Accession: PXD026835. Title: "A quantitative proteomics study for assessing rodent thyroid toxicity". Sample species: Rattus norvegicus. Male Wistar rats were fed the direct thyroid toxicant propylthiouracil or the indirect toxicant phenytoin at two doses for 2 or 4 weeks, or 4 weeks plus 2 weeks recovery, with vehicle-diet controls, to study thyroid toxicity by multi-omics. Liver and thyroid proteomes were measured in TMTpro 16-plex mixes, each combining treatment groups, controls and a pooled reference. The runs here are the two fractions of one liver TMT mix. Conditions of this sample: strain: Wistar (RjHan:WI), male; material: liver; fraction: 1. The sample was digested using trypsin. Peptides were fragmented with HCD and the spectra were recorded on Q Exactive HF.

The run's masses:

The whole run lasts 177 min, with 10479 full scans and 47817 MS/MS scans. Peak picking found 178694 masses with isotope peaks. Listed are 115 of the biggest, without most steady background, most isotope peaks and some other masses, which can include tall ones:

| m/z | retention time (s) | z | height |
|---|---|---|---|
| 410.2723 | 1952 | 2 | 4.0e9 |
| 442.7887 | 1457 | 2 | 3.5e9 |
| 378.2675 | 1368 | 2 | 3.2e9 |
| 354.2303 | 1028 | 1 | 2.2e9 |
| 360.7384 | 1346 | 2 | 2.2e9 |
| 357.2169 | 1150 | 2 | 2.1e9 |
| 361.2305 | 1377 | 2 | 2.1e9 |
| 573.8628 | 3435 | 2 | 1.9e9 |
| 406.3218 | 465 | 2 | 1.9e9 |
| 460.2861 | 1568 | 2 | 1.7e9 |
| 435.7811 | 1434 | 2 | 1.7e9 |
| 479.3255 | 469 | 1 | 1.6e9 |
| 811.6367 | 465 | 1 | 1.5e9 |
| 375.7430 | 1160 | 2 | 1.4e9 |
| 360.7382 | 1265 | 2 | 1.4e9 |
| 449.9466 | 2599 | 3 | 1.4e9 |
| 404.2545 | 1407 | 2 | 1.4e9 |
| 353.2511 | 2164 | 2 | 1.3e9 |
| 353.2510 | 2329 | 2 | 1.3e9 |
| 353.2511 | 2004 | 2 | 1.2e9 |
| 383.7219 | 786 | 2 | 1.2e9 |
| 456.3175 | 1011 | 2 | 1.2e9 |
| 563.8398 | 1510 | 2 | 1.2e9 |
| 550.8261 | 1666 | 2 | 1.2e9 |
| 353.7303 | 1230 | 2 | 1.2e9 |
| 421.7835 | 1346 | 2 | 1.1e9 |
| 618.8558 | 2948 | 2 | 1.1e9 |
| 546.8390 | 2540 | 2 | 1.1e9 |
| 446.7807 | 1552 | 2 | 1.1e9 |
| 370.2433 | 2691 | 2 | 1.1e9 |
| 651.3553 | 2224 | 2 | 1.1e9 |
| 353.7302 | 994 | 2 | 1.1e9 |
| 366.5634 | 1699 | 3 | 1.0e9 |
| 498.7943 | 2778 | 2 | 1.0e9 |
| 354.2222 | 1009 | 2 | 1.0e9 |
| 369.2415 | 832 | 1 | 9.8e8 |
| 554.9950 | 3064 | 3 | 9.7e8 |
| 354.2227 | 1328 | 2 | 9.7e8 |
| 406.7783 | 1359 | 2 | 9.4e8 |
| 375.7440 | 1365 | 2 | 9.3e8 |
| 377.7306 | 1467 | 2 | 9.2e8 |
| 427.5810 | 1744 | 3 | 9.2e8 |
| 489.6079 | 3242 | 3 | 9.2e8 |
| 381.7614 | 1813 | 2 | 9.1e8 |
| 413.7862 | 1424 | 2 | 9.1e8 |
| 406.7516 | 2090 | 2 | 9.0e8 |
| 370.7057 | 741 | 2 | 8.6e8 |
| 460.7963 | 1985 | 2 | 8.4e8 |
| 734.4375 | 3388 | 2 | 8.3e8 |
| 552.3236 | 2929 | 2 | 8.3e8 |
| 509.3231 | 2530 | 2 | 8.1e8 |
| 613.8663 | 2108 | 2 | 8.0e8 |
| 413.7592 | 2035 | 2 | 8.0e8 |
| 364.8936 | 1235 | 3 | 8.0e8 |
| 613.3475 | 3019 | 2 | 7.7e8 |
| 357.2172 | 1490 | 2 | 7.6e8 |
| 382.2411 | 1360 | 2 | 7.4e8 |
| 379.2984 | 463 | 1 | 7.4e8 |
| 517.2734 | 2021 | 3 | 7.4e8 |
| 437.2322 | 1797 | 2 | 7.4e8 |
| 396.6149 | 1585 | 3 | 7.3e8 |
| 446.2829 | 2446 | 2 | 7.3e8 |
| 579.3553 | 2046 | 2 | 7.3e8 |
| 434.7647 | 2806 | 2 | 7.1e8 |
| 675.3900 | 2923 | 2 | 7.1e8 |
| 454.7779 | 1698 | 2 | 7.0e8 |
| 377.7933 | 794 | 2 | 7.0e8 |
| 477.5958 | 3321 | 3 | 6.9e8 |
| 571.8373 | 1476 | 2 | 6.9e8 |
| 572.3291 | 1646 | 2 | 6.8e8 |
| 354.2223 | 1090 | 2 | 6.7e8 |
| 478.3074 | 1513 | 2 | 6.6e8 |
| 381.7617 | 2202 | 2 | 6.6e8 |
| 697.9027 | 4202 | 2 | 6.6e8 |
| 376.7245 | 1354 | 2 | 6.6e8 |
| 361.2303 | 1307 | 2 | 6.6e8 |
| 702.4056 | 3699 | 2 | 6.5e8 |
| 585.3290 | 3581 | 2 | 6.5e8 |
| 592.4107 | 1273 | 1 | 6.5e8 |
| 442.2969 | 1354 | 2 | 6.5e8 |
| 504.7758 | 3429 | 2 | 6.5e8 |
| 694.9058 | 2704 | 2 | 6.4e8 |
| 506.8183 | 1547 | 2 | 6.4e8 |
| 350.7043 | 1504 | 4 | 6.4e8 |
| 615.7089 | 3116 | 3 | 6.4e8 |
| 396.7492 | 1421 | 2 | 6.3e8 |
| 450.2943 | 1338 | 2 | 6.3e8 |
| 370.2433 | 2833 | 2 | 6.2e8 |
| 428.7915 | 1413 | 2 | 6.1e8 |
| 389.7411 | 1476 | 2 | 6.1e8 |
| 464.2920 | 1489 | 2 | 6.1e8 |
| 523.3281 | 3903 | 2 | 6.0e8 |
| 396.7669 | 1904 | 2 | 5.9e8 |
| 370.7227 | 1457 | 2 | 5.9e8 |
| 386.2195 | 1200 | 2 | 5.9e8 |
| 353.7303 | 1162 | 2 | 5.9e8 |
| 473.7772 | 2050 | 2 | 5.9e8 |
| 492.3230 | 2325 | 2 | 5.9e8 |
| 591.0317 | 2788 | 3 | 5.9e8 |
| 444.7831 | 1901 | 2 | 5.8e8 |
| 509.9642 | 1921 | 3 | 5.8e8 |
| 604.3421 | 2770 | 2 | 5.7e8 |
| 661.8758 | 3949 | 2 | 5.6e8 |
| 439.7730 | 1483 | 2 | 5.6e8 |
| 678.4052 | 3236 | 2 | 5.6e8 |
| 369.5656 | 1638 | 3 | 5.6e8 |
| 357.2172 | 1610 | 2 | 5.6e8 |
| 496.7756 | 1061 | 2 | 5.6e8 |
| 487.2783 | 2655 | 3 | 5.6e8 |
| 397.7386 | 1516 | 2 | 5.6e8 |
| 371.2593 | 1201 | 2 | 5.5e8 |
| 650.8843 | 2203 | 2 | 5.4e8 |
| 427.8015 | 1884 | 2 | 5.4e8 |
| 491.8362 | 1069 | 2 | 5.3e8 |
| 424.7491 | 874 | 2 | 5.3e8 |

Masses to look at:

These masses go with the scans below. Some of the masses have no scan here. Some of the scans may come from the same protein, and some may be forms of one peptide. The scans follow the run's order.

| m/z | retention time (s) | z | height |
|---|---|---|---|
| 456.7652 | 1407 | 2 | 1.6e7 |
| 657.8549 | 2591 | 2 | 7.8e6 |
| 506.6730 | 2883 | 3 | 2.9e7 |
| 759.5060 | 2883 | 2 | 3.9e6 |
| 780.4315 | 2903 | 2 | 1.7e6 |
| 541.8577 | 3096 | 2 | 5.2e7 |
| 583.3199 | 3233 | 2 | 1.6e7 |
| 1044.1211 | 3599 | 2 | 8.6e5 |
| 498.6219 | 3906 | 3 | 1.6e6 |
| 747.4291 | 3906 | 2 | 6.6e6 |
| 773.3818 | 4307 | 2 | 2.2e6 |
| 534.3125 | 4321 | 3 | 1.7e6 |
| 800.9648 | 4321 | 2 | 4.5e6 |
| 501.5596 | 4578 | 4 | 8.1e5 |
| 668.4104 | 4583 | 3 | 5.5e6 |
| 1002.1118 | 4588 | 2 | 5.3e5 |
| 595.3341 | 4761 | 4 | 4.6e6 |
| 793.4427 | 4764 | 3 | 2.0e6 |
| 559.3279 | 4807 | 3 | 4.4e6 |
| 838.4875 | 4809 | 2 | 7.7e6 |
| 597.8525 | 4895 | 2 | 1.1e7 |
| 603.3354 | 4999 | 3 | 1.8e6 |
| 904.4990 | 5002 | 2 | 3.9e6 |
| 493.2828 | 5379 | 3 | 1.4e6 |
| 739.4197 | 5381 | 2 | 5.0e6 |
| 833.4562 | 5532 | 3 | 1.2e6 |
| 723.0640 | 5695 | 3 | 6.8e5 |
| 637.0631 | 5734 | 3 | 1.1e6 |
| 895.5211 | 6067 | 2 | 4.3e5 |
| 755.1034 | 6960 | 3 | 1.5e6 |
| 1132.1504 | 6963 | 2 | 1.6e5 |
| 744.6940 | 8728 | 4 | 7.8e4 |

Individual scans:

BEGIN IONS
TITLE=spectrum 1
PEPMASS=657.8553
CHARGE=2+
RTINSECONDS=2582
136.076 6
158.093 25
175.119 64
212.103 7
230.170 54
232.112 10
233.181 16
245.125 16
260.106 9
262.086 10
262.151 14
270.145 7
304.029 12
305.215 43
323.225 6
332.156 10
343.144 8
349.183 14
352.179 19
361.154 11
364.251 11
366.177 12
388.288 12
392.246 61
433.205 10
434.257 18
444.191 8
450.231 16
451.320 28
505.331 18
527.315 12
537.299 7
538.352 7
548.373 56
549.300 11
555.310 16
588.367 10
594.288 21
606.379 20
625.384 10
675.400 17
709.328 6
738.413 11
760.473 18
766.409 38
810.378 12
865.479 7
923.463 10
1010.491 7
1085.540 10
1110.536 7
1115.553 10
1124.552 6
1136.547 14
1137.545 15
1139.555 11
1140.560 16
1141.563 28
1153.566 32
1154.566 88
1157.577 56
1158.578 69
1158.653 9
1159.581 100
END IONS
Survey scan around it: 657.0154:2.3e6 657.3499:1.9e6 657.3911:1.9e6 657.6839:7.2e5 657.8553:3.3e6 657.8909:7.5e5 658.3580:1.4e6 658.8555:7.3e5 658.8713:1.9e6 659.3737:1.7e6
Assignments:
175.119  y1
262.151  y2
349.183  y3
450.231  y4
549.300  y5
709.328  y6
810.378  y7
923.463  y8
392.246  b1
505.331  b2
606.379  b3
766.409  b4
865.479  b5
158.093  y1-NH3
245.125  y2-NH3
332.156  y3-NH3
433.205  y4-NH3
588.367  b3-H2O
364.251  a1
738.413  a4
343.144  int TC[+57.0215]V-H2O
361.154  int TC[+57.0215]V
305.215  tag ion
Top hit: [+304.2071]-SLTC[+57.0215]VTSSR (0.99)

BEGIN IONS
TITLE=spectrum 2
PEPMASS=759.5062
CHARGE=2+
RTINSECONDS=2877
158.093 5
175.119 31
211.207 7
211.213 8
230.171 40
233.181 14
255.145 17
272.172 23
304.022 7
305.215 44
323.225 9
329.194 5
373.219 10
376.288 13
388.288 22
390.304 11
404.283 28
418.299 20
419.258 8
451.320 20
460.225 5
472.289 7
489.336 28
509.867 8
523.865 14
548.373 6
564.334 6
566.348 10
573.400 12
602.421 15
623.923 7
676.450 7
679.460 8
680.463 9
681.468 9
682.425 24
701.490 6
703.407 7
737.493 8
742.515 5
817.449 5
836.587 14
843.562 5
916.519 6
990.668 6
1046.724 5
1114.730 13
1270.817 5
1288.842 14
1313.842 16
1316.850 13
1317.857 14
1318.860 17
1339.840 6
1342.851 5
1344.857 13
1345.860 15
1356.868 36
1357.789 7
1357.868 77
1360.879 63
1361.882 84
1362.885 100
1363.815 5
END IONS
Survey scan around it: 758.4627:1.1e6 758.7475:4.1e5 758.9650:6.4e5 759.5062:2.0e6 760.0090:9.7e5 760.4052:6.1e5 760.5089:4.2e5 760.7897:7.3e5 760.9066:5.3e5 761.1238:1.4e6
Assignments:
175.119  y1
272.172  y2
373.219  y3
472.289  y4
682.425  y6
1114.730  y7
404.283  b1
836.587  b2
1046.724  b4
523.865  b4 2+
573.400  b5 2+
623.923  b6 2+
158.093  y1-NH3
255.145  y2-NH3
376.288  a1
742.515  int K[+304.2071]PIV
305.215  tag ion
Top hit: [+304.2071]-VK[+304.2071]PIVTPR (0.99)

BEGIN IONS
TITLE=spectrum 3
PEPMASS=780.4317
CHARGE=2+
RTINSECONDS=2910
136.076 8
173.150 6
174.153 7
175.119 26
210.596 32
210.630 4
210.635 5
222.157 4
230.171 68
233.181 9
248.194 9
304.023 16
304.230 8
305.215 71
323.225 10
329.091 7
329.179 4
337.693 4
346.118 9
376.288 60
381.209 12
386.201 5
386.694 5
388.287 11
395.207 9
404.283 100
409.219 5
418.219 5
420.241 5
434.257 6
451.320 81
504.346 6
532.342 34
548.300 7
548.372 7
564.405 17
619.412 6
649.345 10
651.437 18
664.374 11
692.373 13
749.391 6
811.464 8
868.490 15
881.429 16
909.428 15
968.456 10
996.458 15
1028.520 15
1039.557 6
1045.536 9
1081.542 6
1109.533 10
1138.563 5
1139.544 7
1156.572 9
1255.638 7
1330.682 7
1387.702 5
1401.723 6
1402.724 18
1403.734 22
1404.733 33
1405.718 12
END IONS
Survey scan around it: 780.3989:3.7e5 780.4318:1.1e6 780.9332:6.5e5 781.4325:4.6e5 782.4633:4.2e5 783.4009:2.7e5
Assignments:
451.320  y1
564.405  y2
651.437  y3
811.464  y4
868.490  y5
1028.520  y6
1156.572  y7
404.283  b1
532.342  b2
692.373  b3
749.391  b4
909.428  b5
996.458  b6
1109.533  b7
1138.563  y7-H2O
1139.544  y7-NH3
376.288  a1
504.346  a2
664.374  a3
881.429  a5
1081.542  a7
346.118  int QC[+57.0215]G
305.215  tag ion
Top hit: [+304.2071]-VQC[+57.0215]GC[+57.0215]SLK[+304.2071] (0.99)

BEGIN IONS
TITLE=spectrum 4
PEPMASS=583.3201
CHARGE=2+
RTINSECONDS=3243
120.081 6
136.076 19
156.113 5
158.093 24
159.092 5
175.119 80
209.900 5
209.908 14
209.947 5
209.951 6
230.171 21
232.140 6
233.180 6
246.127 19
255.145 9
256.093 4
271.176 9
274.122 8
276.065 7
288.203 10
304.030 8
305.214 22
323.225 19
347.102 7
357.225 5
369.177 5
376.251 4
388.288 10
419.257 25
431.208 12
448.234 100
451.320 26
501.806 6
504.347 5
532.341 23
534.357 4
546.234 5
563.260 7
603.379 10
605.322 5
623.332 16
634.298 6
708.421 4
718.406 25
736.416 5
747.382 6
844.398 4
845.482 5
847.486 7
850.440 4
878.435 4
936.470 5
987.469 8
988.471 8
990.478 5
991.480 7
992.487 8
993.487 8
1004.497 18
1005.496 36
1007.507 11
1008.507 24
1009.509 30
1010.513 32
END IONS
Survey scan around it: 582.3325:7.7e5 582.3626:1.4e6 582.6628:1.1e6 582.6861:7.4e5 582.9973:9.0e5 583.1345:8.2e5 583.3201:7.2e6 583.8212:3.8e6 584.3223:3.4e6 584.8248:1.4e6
Assignments:
175.119  y1
288.203  y2
448.234  y3
563.260  y4
634.298  y5
747.382  y6
419.257  b1
532.341  b2
603.379  b3
718.406  b4
878.435  b5
158.093  y1-NH3
271.176  y2-NH3
431.208  y3-NH3
546.234  y4-NH3
504.347  a2
850.440  a5
246.127  int C[+57.0215]L-CO
274.122  int C[+57.0215]L
276.065  int DC[+57.0215]
347.102  int ADC[+57.0215]
305.214  tag ion
Top hit: [+304.2071]-NLADC[+57.0215]LR (0.99)

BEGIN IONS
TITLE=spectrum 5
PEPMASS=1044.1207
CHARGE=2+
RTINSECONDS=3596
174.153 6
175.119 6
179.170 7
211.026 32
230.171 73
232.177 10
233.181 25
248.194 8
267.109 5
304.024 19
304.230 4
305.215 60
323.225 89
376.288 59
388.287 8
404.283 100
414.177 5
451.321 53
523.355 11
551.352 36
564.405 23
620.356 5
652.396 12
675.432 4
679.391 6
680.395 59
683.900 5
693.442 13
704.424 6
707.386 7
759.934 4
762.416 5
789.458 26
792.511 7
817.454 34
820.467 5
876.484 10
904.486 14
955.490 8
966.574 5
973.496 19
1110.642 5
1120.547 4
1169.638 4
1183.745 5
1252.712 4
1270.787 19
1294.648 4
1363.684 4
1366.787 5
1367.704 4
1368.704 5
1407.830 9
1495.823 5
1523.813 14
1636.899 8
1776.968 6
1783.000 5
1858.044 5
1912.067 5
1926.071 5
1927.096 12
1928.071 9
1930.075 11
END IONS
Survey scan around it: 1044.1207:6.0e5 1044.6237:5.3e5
Assignments: no assignments
Top hit: none found

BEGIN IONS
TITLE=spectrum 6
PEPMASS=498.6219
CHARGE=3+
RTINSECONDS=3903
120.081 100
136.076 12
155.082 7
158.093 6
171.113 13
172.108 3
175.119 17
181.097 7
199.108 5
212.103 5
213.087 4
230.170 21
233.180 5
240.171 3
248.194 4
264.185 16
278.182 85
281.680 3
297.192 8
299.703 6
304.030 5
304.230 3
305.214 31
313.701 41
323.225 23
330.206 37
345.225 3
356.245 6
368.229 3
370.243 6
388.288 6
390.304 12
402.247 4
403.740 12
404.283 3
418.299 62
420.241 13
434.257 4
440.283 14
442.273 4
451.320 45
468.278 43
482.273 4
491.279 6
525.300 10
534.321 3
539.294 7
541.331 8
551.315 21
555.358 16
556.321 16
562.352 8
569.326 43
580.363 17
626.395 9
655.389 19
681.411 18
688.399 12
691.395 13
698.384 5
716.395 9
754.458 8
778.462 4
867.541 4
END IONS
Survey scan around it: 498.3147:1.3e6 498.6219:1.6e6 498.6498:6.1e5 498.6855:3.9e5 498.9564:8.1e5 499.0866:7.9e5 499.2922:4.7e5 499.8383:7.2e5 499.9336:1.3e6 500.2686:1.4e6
Assignments:
451.320  y1
580.363  y2
681.411  y3
778.462  y4
468.278  b1
569.326  b2
716.395  b3
562.352  y2-H2O
281.680  y2-H2O 2+
551.315  b2-H2O
698.384  b3-H2O
440.283  a1
541.331  a2
688.399  a3
120.081  imm(F)
136.076  imm(Y)
305.214  tag ion
Top hit: [+304.2071]-YTFPTEK[+304.2071] (0.98)

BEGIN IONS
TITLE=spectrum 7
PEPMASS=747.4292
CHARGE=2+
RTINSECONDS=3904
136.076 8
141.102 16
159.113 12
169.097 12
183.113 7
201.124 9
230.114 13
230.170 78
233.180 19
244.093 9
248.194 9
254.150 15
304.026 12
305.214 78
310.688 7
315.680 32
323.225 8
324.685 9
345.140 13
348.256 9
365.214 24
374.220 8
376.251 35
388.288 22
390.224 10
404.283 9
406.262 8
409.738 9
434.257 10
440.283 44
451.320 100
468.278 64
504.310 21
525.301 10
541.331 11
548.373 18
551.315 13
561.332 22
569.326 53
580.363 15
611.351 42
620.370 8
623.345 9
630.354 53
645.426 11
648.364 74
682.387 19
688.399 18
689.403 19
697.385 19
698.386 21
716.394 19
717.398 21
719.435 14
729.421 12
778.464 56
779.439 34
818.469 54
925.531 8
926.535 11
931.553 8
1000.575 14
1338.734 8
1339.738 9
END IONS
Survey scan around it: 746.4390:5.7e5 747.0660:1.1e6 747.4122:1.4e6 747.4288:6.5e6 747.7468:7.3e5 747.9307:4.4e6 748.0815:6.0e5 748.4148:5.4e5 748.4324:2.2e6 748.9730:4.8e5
Same neutral mass as scan 6, in a different charge state and at about the same time. Shared peaks include that scan's b1, b2, b3, y1, y2 and y4.
Assignments:
451.320  y1
580.363  y2
778.464  y4
925.531  y5
468.278  b1
569.326  b2
716.394  b3
551.315  b2-H2O
698.386  b3-H2O
440.283  a1
541.331  a2
688.399  a3
136.076  imm(Y)
305.214  tag ion
Top hit: [+304.2071]-YTFPTEK[+304.2071] (0.95)

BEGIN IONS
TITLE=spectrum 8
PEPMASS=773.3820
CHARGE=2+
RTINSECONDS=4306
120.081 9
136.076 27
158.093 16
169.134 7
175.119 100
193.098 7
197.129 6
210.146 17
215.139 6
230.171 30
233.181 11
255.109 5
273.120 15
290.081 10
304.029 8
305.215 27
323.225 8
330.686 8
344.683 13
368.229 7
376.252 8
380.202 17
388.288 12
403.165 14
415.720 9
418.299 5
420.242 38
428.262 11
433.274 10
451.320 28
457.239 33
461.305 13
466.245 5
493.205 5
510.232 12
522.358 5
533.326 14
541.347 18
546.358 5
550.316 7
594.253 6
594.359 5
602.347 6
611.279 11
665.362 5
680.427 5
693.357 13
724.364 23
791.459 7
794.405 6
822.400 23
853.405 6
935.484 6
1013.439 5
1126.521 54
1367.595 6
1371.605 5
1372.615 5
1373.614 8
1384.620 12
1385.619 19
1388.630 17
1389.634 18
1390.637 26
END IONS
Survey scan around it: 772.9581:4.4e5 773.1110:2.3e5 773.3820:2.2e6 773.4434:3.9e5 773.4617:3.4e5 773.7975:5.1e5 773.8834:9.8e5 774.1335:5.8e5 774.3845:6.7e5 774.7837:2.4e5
Assignments:
175.119  y1
510.232  y4
611.279  y5
724.364  y6
853.405  y7
1013.439  y8
1126.521  y9
420.242  b1
533.326  b2
693.357  b3
822.400  b4
935.484  b5
158.093  y1-NH3
273.120  y2-NH3
493.205  y4-NH3
594.253  y5-NH3
665.362  a3
794.405  a4
197.129  int LT-H2O
215.139  int LT
290.081  int C[+57.0215]E
403.165  int LC[+57.0215]E
136.076  imm(Y)
305.215  tag ion
Top hit: [+304.2071]-DLC[+57.0215]ELTGYDR (0.99)

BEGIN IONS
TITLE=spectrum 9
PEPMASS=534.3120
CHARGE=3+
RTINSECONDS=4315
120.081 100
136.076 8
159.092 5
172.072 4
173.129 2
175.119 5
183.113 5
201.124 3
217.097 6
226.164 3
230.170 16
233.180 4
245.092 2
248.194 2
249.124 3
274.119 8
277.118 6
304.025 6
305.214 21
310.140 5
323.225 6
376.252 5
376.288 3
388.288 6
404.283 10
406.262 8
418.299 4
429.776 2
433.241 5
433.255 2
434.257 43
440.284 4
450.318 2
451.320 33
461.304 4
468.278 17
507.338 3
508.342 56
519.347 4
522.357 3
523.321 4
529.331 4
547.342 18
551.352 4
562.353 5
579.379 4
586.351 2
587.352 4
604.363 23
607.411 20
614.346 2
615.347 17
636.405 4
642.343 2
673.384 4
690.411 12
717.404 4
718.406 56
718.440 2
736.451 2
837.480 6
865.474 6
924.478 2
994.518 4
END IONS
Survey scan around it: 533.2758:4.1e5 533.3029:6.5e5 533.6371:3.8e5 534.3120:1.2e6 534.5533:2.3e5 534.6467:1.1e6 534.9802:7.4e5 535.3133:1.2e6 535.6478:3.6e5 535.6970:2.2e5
Assignments:
451.320  y1
226.164  y1 2+
508.342  y2
607.411  y3
736.451  y4
434.257  b1
547.342  b2
604.363  b3
718.406  b4
865.474  b5
994.518  b6
718.440  y4-H2O
433.255  y5-H2O 2+
529.331  b2-H2O
586.351  b3-H2O
406.262  a1
519.347  a2
690.411  a4
837.480  a5
172.072  int GN
249.124  int FE-CO
277.118  int FE
120.081  imm(F)
305.214  tag ion
Top hit: [+304.2071]-EIGNFEVGK[+304.2071] (0.99)

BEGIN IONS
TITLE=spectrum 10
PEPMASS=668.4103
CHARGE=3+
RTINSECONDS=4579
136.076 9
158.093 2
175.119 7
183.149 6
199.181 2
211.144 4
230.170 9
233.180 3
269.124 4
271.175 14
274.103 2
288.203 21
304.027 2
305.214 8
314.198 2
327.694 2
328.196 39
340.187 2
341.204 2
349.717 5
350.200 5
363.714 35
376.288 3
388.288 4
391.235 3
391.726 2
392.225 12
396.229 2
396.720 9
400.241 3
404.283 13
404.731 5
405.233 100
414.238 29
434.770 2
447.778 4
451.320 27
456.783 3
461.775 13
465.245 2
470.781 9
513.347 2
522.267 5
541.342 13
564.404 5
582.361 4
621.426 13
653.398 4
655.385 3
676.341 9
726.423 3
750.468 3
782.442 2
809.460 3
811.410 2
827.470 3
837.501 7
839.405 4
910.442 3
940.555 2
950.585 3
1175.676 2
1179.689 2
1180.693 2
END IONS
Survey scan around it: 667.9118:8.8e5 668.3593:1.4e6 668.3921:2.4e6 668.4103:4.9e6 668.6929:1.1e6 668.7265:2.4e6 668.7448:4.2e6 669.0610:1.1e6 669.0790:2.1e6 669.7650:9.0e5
Assignments:
451.320  y1
564.404  y2
621.426  y3
750.468  y4
837.501  y5
950.585  y6
404.283  b1
541.342  b2
271.175  b2 2+
655.385  b3
328.196  b3 2+
726.423  b4
363.714  b4 2+
827.470  b5
414.238  b5 2+
940.555  b6
470.781  b6 2+
809.460  b5-H2O
405.233  b5-H2O 2+
461.775  b6-H2O 2+
376.288  a1
513.347  a2
274.103  int SEG
305.214  tag ion
Top hit: [+304.2071]-VHNATLILSEGLK[+304.2071] (0.99)

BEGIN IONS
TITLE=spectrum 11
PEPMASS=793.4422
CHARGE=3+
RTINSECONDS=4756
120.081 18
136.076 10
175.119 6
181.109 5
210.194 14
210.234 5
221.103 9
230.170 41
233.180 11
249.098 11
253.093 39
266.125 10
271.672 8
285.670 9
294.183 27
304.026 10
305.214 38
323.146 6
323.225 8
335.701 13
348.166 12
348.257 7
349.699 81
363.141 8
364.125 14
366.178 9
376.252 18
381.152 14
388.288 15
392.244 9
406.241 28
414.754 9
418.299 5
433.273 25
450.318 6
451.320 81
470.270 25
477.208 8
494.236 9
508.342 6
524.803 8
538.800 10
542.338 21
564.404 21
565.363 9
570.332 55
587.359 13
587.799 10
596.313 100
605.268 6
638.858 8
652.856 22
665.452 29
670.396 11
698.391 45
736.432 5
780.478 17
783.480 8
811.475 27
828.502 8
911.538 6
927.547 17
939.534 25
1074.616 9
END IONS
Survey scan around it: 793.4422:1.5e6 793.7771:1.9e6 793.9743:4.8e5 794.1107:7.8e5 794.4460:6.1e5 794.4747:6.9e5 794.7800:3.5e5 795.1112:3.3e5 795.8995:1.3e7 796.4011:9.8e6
Assignments:
451.320  y1
564.404  y2
665.452  y3
780.478  y4
927.547  y5
1074.616  y6
376.252  b1
433.273  b2
570.332  b3
285.670  b3 2+
698.391  b4
349.699  b4 2+
811.475  b5
406.241  b5 2+
939.534  b6
470.270  b6 2+
538.800  b7 2+
596.313  b8 2+
652.856  b9 2+
587.799  b8-NH3 2+
348.257  a1
542.338  a3
670.396  a4
783.480  a5
911.538  a6
253.093  int HD
266.125  int HQ
323.146  int GHQ
366.178  int HDL
381.152  int QHD
494.236  int LQHD
120.081  imm(F)
305.214  tag ion
Top hit: [+304.2071]-AGHQLQHDLFFDTLK[+304.2071] (0.99)

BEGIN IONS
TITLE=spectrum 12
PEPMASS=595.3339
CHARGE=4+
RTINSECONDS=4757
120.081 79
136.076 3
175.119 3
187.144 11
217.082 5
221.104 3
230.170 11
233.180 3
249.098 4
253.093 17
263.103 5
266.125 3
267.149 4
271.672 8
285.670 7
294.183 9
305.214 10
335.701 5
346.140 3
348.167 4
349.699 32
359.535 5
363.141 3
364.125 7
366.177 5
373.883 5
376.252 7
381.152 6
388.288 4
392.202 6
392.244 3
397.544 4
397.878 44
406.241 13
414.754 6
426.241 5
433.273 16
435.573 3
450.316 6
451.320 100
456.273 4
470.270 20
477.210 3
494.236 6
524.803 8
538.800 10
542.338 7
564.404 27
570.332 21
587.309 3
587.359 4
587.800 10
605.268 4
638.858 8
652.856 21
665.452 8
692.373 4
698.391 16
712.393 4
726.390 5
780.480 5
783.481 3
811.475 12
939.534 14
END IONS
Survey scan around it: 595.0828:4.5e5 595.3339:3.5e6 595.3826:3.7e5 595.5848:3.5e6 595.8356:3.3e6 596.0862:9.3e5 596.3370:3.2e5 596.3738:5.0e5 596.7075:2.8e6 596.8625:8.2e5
Same neutral mass as scan 11, in a different charge state and at about the same time. Recurring here: scan 11's b6, b6 2+, b7 2+, b9 2+, y1, y2, y3 and y4.
Assignments:
451.320  y1
564.404  y2
665.452  y3
780.480  y4
376.252  b1
433.273  b2
570.332  b3
285.670  b3 2+
698.391  b4
349.699  b4 2+
811.475  b5
406.241  b5 2+
939.534  b6
470.270  b6 2+
538.800  b7 2+
359.535  b7 3+
397.878  b8 3+
652.856  b9 2+
435.573  b9 3+
726.390  b10 2+
587.309  b8-H2O 2+
587.800  b8-NH3 2+
542.338  a3
783.481  a5
217.082  int DT
253.093  int HD
263.103  int FD
266.125  int HQ
366.177  int HDL
381.152  int QHD
494.236  int LQHD
120.081  imm(F)
305.214  tag ion
Top hit: [+304.2071]-AGHQLQHDLFFDTLK[+304.2071] (0.99)

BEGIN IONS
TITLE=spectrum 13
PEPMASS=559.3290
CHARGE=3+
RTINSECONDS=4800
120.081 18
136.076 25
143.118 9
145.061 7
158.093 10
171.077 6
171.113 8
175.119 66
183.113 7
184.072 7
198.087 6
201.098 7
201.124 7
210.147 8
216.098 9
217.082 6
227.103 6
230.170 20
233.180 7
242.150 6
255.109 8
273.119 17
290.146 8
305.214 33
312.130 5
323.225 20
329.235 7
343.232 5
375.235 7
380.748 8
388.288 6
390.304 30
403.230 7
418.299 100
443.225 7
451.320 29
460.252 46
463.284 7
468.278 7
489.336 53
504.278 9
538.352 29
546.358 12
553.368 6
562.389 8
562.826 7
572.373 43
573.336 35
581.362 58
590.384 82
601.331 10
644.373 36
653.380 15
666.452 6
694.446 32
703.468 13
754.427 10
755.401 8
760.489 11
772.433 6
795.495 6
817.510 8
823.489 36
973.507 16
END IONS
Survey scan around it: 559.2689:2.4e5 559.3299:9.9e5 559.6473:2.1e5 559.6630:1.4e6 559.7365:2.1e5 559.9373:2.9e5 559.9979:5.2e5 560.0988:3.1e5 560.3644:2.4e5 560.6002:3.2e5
Assignments:
175.119  y1
290.146  y2
403.230  y3
460.252  y4
573.336  y5
644.373  y6
772.433  y7
973.507  y10
418.299  b1
489.336  b2
590.384  b3
703.468  b4
760.489  b5
817.510  b6
158.093  y1-NH3
273.119  y2-NH3
443.225  y4-NH3
754.427  y7-H2O
755.401  y7-NH3
572.373  b3-H2O
390.304  a1
562.389  a3
143.118  int LG-CO
145.061  int GS
171.113  int LG
198.087  int SQ-H2O
216.098  int SQ
242.150  int ALG
305.214  tag ion
Top hit: [+304.2071]-LATLGGSQALGLDR (0.99)

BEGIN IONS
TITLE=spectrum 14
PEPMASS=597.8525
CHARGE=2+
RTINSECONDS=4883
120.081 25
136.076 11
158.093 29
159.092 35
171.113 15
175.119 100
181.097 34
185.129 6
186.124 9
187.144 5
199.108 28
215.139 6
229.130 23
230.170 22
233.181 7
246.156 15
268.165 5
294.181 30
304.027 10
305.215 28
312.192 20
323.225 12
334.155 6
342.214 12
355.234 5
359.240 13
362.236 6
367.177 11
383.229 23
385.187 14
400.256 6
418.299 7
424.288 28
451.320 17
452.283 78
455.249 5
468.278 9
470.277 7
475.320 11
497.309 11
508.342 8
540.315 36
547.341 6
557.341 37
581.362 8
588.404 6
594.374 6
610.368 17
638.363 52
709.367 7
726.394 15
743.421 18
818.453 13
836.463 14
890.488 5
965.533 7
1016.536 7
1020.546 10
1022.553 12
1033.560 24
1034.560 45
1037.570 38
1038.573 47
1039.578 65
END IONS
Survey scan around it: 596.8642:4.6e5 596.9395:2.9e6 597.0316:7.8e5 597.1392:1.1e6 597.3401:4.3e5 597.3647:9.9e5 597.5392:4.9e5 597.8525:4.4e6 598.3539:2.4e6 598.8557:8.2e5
Assignments:
175.119  y1
246.156  y2
359.240  y3
557.341  y5
743.421  y6
452.283  b1
638.363  b2
836.463  b4
158.093  y1-NH3
229.130  y2-NH3
342.214  y3-NH3
540.315  y5-NH3
726.394  y6-NH3
818.453  b4-H2O
424.288  a1
610.368  a2
171.113  int PT-CO
181.097  int PT-H2O
185.129  int IA
187.144  int TI-CO
199.108  int PT
215.139  int TI
294.181  int PTI-H2O
312.192  int PTI
367.177  int WPT-H2O
383.229  int PTIA
385.187  int WPT
120.081  imm(F)
159.092  imm(W)
305.215  tag ion
Top hit: [+304.2071]-FWPTIAR (0.98)

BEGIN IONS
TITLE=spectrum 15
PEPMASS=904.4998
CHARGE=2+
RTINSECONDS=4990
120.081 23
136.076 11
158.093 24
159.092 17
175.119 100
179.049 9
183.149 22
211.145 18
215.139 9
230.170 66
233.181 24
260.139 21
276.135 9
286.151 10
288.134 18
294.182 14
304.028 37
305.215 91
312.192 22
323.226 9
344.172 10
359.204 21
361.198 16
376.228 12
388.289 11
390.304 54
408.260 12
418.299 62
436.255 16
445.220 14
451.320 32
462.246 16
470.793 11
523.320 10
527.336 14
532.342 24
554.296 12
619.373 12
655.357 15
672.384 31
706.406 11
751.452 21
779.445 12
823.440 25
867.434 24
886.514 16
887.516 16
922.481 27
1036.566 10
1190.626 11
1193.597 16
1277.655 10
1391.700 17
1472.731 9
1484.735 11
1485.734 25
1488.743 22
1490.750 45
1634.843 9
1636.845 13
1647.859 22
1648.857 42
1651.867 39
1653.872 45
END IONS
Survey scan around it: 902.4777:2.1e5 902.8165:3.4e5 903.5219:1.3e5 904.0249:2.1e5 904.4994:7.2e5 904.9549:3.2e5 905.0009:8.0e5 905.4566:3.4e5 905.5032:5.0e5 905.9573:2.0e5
Assignments:
175.119  y1
361.198  y2
462.246  y3
672.384  y5
886.514  y7
418.299  b1
532.342  b2
619.373  b3
706.406  b4
922.481  b6
158.093  y1-NH3
344.172  y2-NH3
445.220  y3-NH3
655.357  y5-NH3
390.304  a1
294.182  int LTP-H2O
312.192  int LTP
159.092  imm(W)
305.215  tag ion
887.516  y7 13C
Top hit: [+304.2071]-LNSSSELTPITWR (0.99)

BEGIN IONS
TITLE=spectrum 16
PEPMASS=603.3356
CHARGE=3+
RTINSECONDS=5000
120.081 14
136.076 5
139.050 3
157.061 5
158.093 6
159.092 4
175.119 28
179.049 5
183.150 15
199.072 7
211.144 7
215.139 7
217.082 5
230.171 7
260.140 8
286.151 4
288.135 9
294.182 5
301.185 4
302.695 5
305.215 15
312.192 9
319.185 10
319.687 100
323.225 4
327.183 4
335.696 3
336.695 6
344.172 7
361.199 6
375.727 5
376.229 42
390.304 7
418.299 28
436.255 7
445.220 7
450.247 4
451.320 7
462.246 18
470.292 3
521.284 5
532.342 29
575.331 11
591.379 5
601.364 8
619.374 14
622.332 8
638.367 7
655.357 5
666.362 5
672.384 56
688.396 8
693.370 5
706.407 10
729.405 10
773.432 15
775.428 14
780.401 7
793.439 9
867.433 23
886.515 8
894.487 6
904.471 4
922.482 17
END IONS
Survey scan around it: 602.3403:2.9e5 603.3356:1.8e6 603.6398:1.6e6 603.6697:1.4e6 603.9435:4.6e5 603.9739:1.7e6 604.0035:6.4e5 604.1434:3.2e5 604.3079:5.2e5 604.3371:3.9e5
The same neutral mass as scan 15, at another charge and at about the same time. Shared peaks include that scan's b3, b4, b6, y1, y2, y3, y5 and y7.
Assignments:
175.119  y1
361.199  y2
462.246  y3
575.331  y4
672.384  y5
336.695  y5 2+
773.432  y6
886.515  y7
418.299  b1
532.342  b2
619.374  b3
706.407  b4
793.439  b5
922.482  b6
158.093  y1-NH3
344.172  y2-NH3
445.220  y3-NH3
655.357  y5-NH3
601.364  b3-H2O
688.396  b4-H2O
775.428  b5-H2O
904.471  b6-H2O
390.304  a1
591.379  a3
894.487  a6
183.150  int PI-CO
199.072  int SE-H2O
211.144  int PI
215.139  int LT
217.082  int SE
260.140  int TW-CO
288.135  int TW
294.182  int LTP-H2O
312.192  int LTP
159.092  imm(W)
305.215  tag ion
Top hit: [+304.2071]-LNSSSELTPITWR (0.99)

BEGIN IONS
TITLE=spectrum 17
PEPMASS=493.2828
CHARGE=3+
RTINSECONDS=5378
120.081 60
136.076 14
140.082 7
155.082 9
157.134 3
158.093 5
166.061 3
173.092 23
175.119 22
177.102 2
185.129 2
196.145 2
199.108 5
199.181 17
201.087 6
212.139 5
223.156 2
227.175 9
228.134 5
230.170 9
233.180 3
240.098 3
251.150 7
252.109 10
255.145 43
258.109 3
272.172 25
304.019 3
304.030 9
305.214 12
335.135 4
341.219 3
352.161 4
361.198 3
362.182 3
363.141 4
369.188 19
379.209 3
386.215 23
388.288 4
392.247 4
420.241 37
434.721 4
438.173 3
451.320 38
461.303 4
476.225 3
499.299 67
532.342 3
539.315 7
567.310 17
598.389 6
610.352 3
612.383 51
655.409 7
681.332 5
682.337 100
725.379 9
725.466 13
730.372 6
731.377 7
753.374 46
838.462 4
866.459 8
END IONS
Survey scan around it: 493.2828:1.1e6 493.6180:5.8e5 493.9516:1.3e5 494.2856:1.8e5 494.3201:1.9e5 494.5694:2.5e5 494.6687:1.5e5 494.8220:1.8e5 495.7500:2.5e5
Assignments:
175.119  y1
272.172  y2
386.215  y3
499.299  y4
612.383  y5
725.466  y6
420.241  b1
567.310  b2
682.337  b3
753.374  b4
866.459  b5
158.093  y1-NH3
255.145  y2-NH3
369.188  y3-NH3
392.247  a1
539.315  a2
725.379  a4
838.462  a5
157.134  int AL-CO
185.129  int AL
199.181  int LL-CO
227.175  int LL
228.134  int IN
341.219  int LIN
120.081  imm(F)
305.214  tag ion
Top hit: [+304.2071]-DFDALLINPR (0.99)

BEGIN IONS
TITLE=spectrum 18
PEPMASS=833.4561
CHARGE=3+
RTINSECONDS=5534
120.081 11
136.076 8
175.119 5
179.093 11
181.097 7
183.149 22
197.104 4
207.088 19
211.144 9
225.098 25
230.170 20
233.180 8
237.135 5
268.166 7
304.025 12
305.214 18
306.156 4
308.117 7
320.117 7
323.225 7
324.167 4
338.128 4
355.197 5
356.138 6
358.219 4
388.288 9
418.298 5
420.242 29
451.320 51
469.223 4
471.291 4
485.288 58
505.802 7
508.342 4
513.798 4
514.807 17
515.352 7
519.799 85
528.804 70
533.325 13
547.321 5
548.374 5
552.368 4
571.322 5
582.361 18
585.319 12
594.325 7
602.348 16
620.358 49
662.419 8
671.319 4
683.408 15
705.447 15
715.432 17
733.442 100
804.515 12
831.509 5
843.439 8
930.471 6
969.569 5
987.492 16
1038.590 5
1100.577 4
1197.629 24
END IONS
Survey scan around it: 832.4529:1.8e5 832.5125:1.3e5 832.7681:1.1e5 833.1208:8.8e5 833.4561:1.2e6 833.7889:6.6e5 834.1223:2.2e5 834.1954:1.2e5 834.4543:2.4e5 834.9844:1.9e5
Assignments:
451.320  y1
582.361  y2
683.408  y3
843.439  y4
930.471  y5
987.492  y6
1100.577  y7
1197.629  y8
420.242  b1
533.325  b2
620.358  b3
733.442  b4
969.569  b6
485.288  b6 2+
528.804  b7 2+
594.325  b8 2+
602.348  b3-H2O
715.432  b4-H2O
1038.590  b7-H2O
519.799  b7-H2O 2+
585.319  b8-H2O 2+
705.447  a4
183.149  int IP-CO
197.104  int HS-CO
207.088  int HS-H2O
211.144  int IP
225.098  int HS
237.135  int VH
268.166  int PLG
306.156  int VHS-H2O
324.167  int VHS
338.128  int HSM-H2O
355.197  int PLGS
356.138  int HSM
469.223  int HSMI
305.214  tag ion
Top hit: [+304.2071]-DISLVHSMIPLGSC[+57.0215]TMK[+304.2071] with an M+1 precursor (0.99)

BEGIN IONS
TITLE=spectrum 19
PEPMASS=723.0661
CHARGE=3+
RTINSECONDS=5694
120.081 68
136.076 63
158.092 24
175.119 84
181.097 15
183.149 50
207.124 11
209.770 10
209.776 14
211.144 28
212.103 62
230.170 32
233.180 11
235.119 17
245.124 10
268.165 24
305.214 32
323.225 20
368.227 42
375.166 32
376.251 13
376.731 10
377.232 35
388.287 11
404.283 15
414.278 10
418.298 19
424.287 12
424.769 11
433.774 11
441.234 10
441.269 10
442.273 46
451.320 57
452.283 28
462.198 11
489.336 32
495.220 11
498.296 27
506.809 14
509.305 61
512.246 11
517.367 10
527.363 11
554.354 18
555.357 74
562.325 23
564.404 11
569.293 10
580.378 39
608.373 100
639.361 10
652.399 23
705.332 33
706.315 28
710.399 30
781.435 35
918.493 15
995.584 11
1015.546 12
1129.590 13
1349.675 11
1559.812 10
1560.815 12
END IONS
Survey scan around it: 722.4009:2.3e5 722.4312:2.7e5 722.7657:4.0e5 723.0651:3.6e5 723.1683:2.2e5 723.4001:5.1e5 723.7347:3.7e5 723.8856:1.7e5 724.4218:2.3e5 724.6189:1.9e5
Assignments:
175.119  y1
639.361  y5
710.399  y6
781.435  y7
918.493  y8
1015.546  y9
1129.590  y11
1349.675  y13
1559.812  y15
452.283  b1
509.305  b2
608.373  b3
158.092  y1-NH3
424.287  a1
580.378  a3
212.103  int GGP
268.165  int PLG
375.166  int YGGP
120.081  imm(F)
136.076  imm(Y)
305.214  tag ion
1560.815  y15 13C
Top hit: [+304.2071]-FGVPLGYGGPHAAFFAVR (0.99)

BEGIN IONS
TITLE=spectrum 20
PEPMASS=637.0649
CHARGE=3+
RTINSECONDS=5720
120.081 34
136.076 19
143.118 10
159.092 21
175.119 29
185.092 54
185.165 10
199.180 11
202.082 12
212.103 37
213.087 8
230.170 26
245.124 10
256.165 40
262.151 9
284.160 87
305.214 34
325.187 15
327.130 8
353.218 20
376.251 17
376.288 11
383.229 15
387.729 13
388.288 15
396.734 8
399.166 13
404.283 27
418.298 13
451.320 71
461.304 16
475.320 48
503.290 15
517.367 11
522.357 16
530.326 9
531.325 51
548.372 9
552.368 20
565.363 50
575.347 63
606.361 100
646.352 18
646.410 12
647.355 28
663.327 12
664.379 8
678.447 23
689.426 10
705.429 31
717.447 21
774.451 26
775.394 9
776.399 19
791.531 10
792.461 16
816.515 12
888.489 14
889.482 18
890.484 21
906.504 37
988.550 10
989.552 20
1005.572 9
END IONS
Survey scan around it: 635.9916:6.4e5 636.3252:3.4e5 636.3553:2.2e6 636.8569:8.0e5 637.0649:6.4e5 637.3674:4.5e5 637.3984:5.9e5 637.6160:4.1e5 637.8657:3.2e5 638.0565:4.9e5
Assignments:
451.320  y1
565.363  y2
678.447  y3
791.531  y4
376.251  b1
475.320  b2
606.361  b3
705.429  b4
792.461  b5
906.504  b6
1005.572  b7
774.451  b5-H2O
888.489  b6-H2O
889.482  b6-NH3
988.550  b7-NH3
305.214  tag ion
Top hit: [+304.2071]-AVMVSNVLLINK[+304.2071] (0.99)

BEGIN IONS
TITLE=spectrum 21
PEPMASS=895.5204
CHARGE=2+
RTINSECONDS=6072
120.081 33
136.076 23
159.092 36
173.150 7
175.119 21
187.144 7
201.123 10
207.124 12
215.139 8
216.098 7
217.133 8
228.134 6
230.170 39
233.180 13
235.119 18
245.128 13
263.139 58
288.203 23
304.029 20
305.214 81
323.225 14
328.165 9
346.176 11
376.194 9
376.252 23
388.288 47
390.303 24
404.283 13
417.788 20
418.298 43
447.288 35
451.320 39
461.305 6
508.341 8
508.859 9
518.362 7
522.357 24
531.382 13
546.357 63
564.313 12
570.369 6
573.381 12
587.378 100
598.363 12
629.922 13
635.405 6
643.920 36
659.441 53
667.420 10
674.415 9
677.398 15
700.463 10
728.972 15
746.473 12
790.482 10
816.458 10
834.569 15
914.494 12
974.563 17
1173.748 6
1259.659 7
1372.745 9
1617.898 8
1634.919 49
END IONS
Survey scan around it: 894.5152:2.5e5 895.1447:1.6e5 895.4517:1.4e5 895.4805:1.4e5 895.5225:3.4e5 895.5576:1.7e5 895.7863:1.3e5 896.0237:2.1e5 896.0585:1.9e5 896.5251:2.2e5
Assignments:
175.119  y1
288.203  y2
816.458  y7
1259.659  y11
1372.745  y12
418.298  b1
531.382  b2
746.473  b4
390.303  a1
305.214  tag ion
Top hit: [+304.2071]-LITNVESQLAEIR (0.90)

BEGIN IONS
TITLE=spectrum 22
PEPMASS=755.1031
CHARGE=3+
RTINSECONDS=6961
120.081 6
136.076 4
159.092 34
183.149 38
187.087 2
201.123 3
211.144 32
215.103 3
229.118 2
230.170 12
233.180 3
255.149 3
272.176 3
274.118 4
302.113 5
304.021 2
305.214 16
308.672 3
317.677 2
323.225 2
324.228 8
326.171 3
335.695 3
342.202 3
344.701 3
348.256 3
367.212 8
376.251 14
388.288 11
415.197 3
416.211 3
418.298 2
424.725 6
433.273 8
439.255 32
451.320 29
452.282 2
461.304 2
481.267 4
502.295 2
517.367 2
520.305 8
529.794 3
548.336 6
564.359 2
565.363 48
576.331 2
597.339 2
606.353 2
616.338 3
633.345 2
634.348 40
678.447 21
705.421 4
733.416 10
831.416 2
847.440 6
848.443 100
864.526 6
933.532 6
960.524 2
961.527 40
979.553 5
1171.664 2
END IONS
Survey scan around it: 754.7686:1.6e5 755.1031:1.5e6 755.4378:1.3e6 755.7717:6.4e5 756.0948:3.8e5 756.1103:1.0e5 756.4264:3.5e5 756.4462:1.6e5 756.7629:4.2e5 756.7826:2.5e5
Assignments:
451.320  y1
565.363  y2
678.447  y3
864.526  y4
979.553  y5
376.251  b1
433.273  b2
520.305  b3
634.348  b4
733.416  b5
848.443  b6
961.527  b7
1171.664  b9
548.336  y2-NH3
502.295  b3-H2O
616.338  b4-H2O
831.416  b6-NH3
348.256  a1
606.353  a4
705.421  a5
933.532  a7
183.149  int LP-CO
201.123  int DL-CO
211.144  int LP
215.103  int VD
229.118  int DL
274.118  int DW-CO
302.113  int DW
324.228  int LPL
326.171  int DLP
342.202  int LLD
415.197  int LDW
439.255  int DLPL
159.092  imm(W)
305.214  tag ion
Top hit: [+304.2071]-AGSNVDLPLLDWLNK[+304.2071] (0.99)

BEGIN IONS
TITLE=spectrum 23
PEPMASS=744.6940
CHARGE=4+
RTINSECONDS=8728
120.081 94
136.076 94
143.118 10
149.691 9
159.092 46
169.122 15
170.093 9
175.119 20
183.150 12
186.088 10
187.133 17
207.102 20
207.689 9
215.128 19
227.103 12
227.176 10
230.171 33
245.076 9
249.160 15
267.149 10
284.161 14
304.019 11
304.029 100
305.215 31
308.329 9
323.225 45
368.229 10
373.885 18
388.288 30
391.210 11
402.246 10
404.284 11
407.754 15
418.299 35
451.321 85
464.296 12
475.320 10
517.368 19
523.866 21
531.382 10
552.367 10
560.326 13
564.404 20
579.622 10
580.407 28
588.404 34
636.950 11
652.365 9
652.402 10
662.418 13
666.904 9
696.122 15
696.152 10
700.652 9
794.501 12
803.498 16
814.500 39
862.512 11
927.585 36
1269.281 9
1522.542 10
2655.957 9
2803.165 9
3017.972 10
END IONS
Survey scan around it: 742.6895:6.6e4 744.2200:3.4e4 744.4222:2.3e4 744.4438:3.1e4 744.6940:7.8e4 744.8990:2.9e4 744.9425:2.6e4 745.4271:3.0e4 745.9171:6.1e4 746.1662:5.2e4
Assignments: no assignments
Top hit: no reliable match

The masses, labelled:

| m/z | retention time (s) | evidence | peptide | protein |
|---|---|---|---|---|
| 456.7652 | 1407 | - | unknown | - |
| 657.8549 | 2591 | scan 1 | [+304.2071]-SLTC[+57.0215]VTSSR | Gldc |
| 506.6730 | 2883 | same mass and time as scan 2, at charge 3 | [+304.2071]-VK[+304.2071]PIVTPR | Gda |
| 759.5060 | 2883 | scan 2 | [+304.2071]-VK[+304.2071]PIVTPR | Gda |
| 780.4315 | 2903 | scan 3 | [+304.2071]-VQC[+57.0215]GC[+57.0215]SLK[+304.2071] | Gldc |
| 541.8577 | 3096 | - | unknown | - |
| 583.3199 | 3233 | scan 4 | [+304.2071]-NLADC[+57.0215]LR | Psmb2 |
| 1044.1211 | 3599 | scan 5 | unknown | - |
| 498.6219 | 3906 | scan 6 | [+304.2071]-YTFPTEK[+304.2071] | Gda |
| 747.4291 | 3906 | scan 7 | [+304.2071]-YTFPTEK[+304.2071] | Gda |
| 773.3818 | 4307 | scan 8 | [+304.2071]-DLC[+57.0215]ELTGYDR | Gldc |
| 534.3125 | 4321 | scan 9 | [+304.2071]-EIGNFEVGK[+304.2071] | Gda |
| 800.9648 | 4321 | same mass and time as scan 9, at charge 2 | [+304.2071]-EIGNFEVGK[+304.2071] | Gda |
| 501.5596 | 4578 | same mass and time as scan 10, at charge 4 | [+304.2071]-VHNATLILSEGLK[+304.2071] | Gldc |
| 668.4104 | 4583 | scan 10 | [+304.2071]-VHNATLILSEGLK[+304.2071] | Gldc |
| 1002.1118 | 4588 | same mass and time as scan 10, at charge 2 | [+304.2071]-VHNATLILSEGLK[+304.2071] | Gldc |
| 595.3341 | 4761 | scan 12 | [+304.2071]-AGHQLQHDLFFDTLK[+304.2071] | Gldc |
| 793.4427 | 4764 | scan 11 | [+304.2071]-AGHQLQHDLFFDTLK[+304.2071] | Gldc |
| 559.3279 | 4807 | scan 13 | [+304.2071]-LATLGGSQALGLDR | Gda |
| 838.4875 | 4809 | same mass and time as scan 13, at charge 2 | [+304.2071]-LATLGGSQALGLDR | Gda |
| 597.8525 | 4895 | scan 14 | [+304.2071]-FWPTIAR | Gldc |
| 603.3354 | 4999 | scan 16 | [+304.2071]-LNSSSELTPITWR | Gldc |
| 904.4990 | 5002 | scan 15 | [+304.2071]-LNSSSELTPITWR | Gldc |
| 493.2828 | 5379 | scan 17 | [+304.2071]-DFDALLINPR | Gda |
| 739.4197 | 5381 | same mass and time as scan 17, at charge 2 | [+304.2071]-DFDALLINPR | Gda |
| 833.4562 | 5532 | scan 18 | [+304.2071]-DISLVHSMIPLGSC[+57.0215]TMK[+304.2071] with an M+1 precursor | Gldc |
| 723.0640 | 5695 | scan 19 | [+304.2071]-FGVPLGYGGPHAAFFAVR | Gldc |
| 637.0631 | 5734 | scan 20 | [+304.2071]-AVMVSNVLLINK[+304.2071] | Gda |
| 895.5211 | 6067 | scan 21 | [+304.2071]-LITNVESQLAEIR | - |
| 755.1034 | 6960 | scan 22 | [+304.2071]-AGSNVDLPLLDWLNK[+304.2071] | Gda |
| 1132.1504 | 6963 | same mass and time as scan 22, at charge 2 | [+304.2071]-AGSNVDLPLLDWLNK[+304.2071] | Gda |
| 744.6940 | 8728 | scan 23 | unknown | - |

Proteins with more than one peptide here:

- Scans 1, 3, 8, 10, 11, 12, 14, 15, 16, 18 and 19: 9 peptides of Glycine cleavage system P protein (Gldc, D4A5Q9). These scans cover residues 324-341, 415-427, 429-451, 549-578, 605-614, 870-878 and 901-907 of its 939 residues.
- Scans 2, 6, 7, 9, 13, 17, 20 and 22: 7 peptides of Guanine deaminase (Gda, Q9WTT6). These scans cover residues 91-112, 206-213, 346-357 and 371-403 of its 454 residues.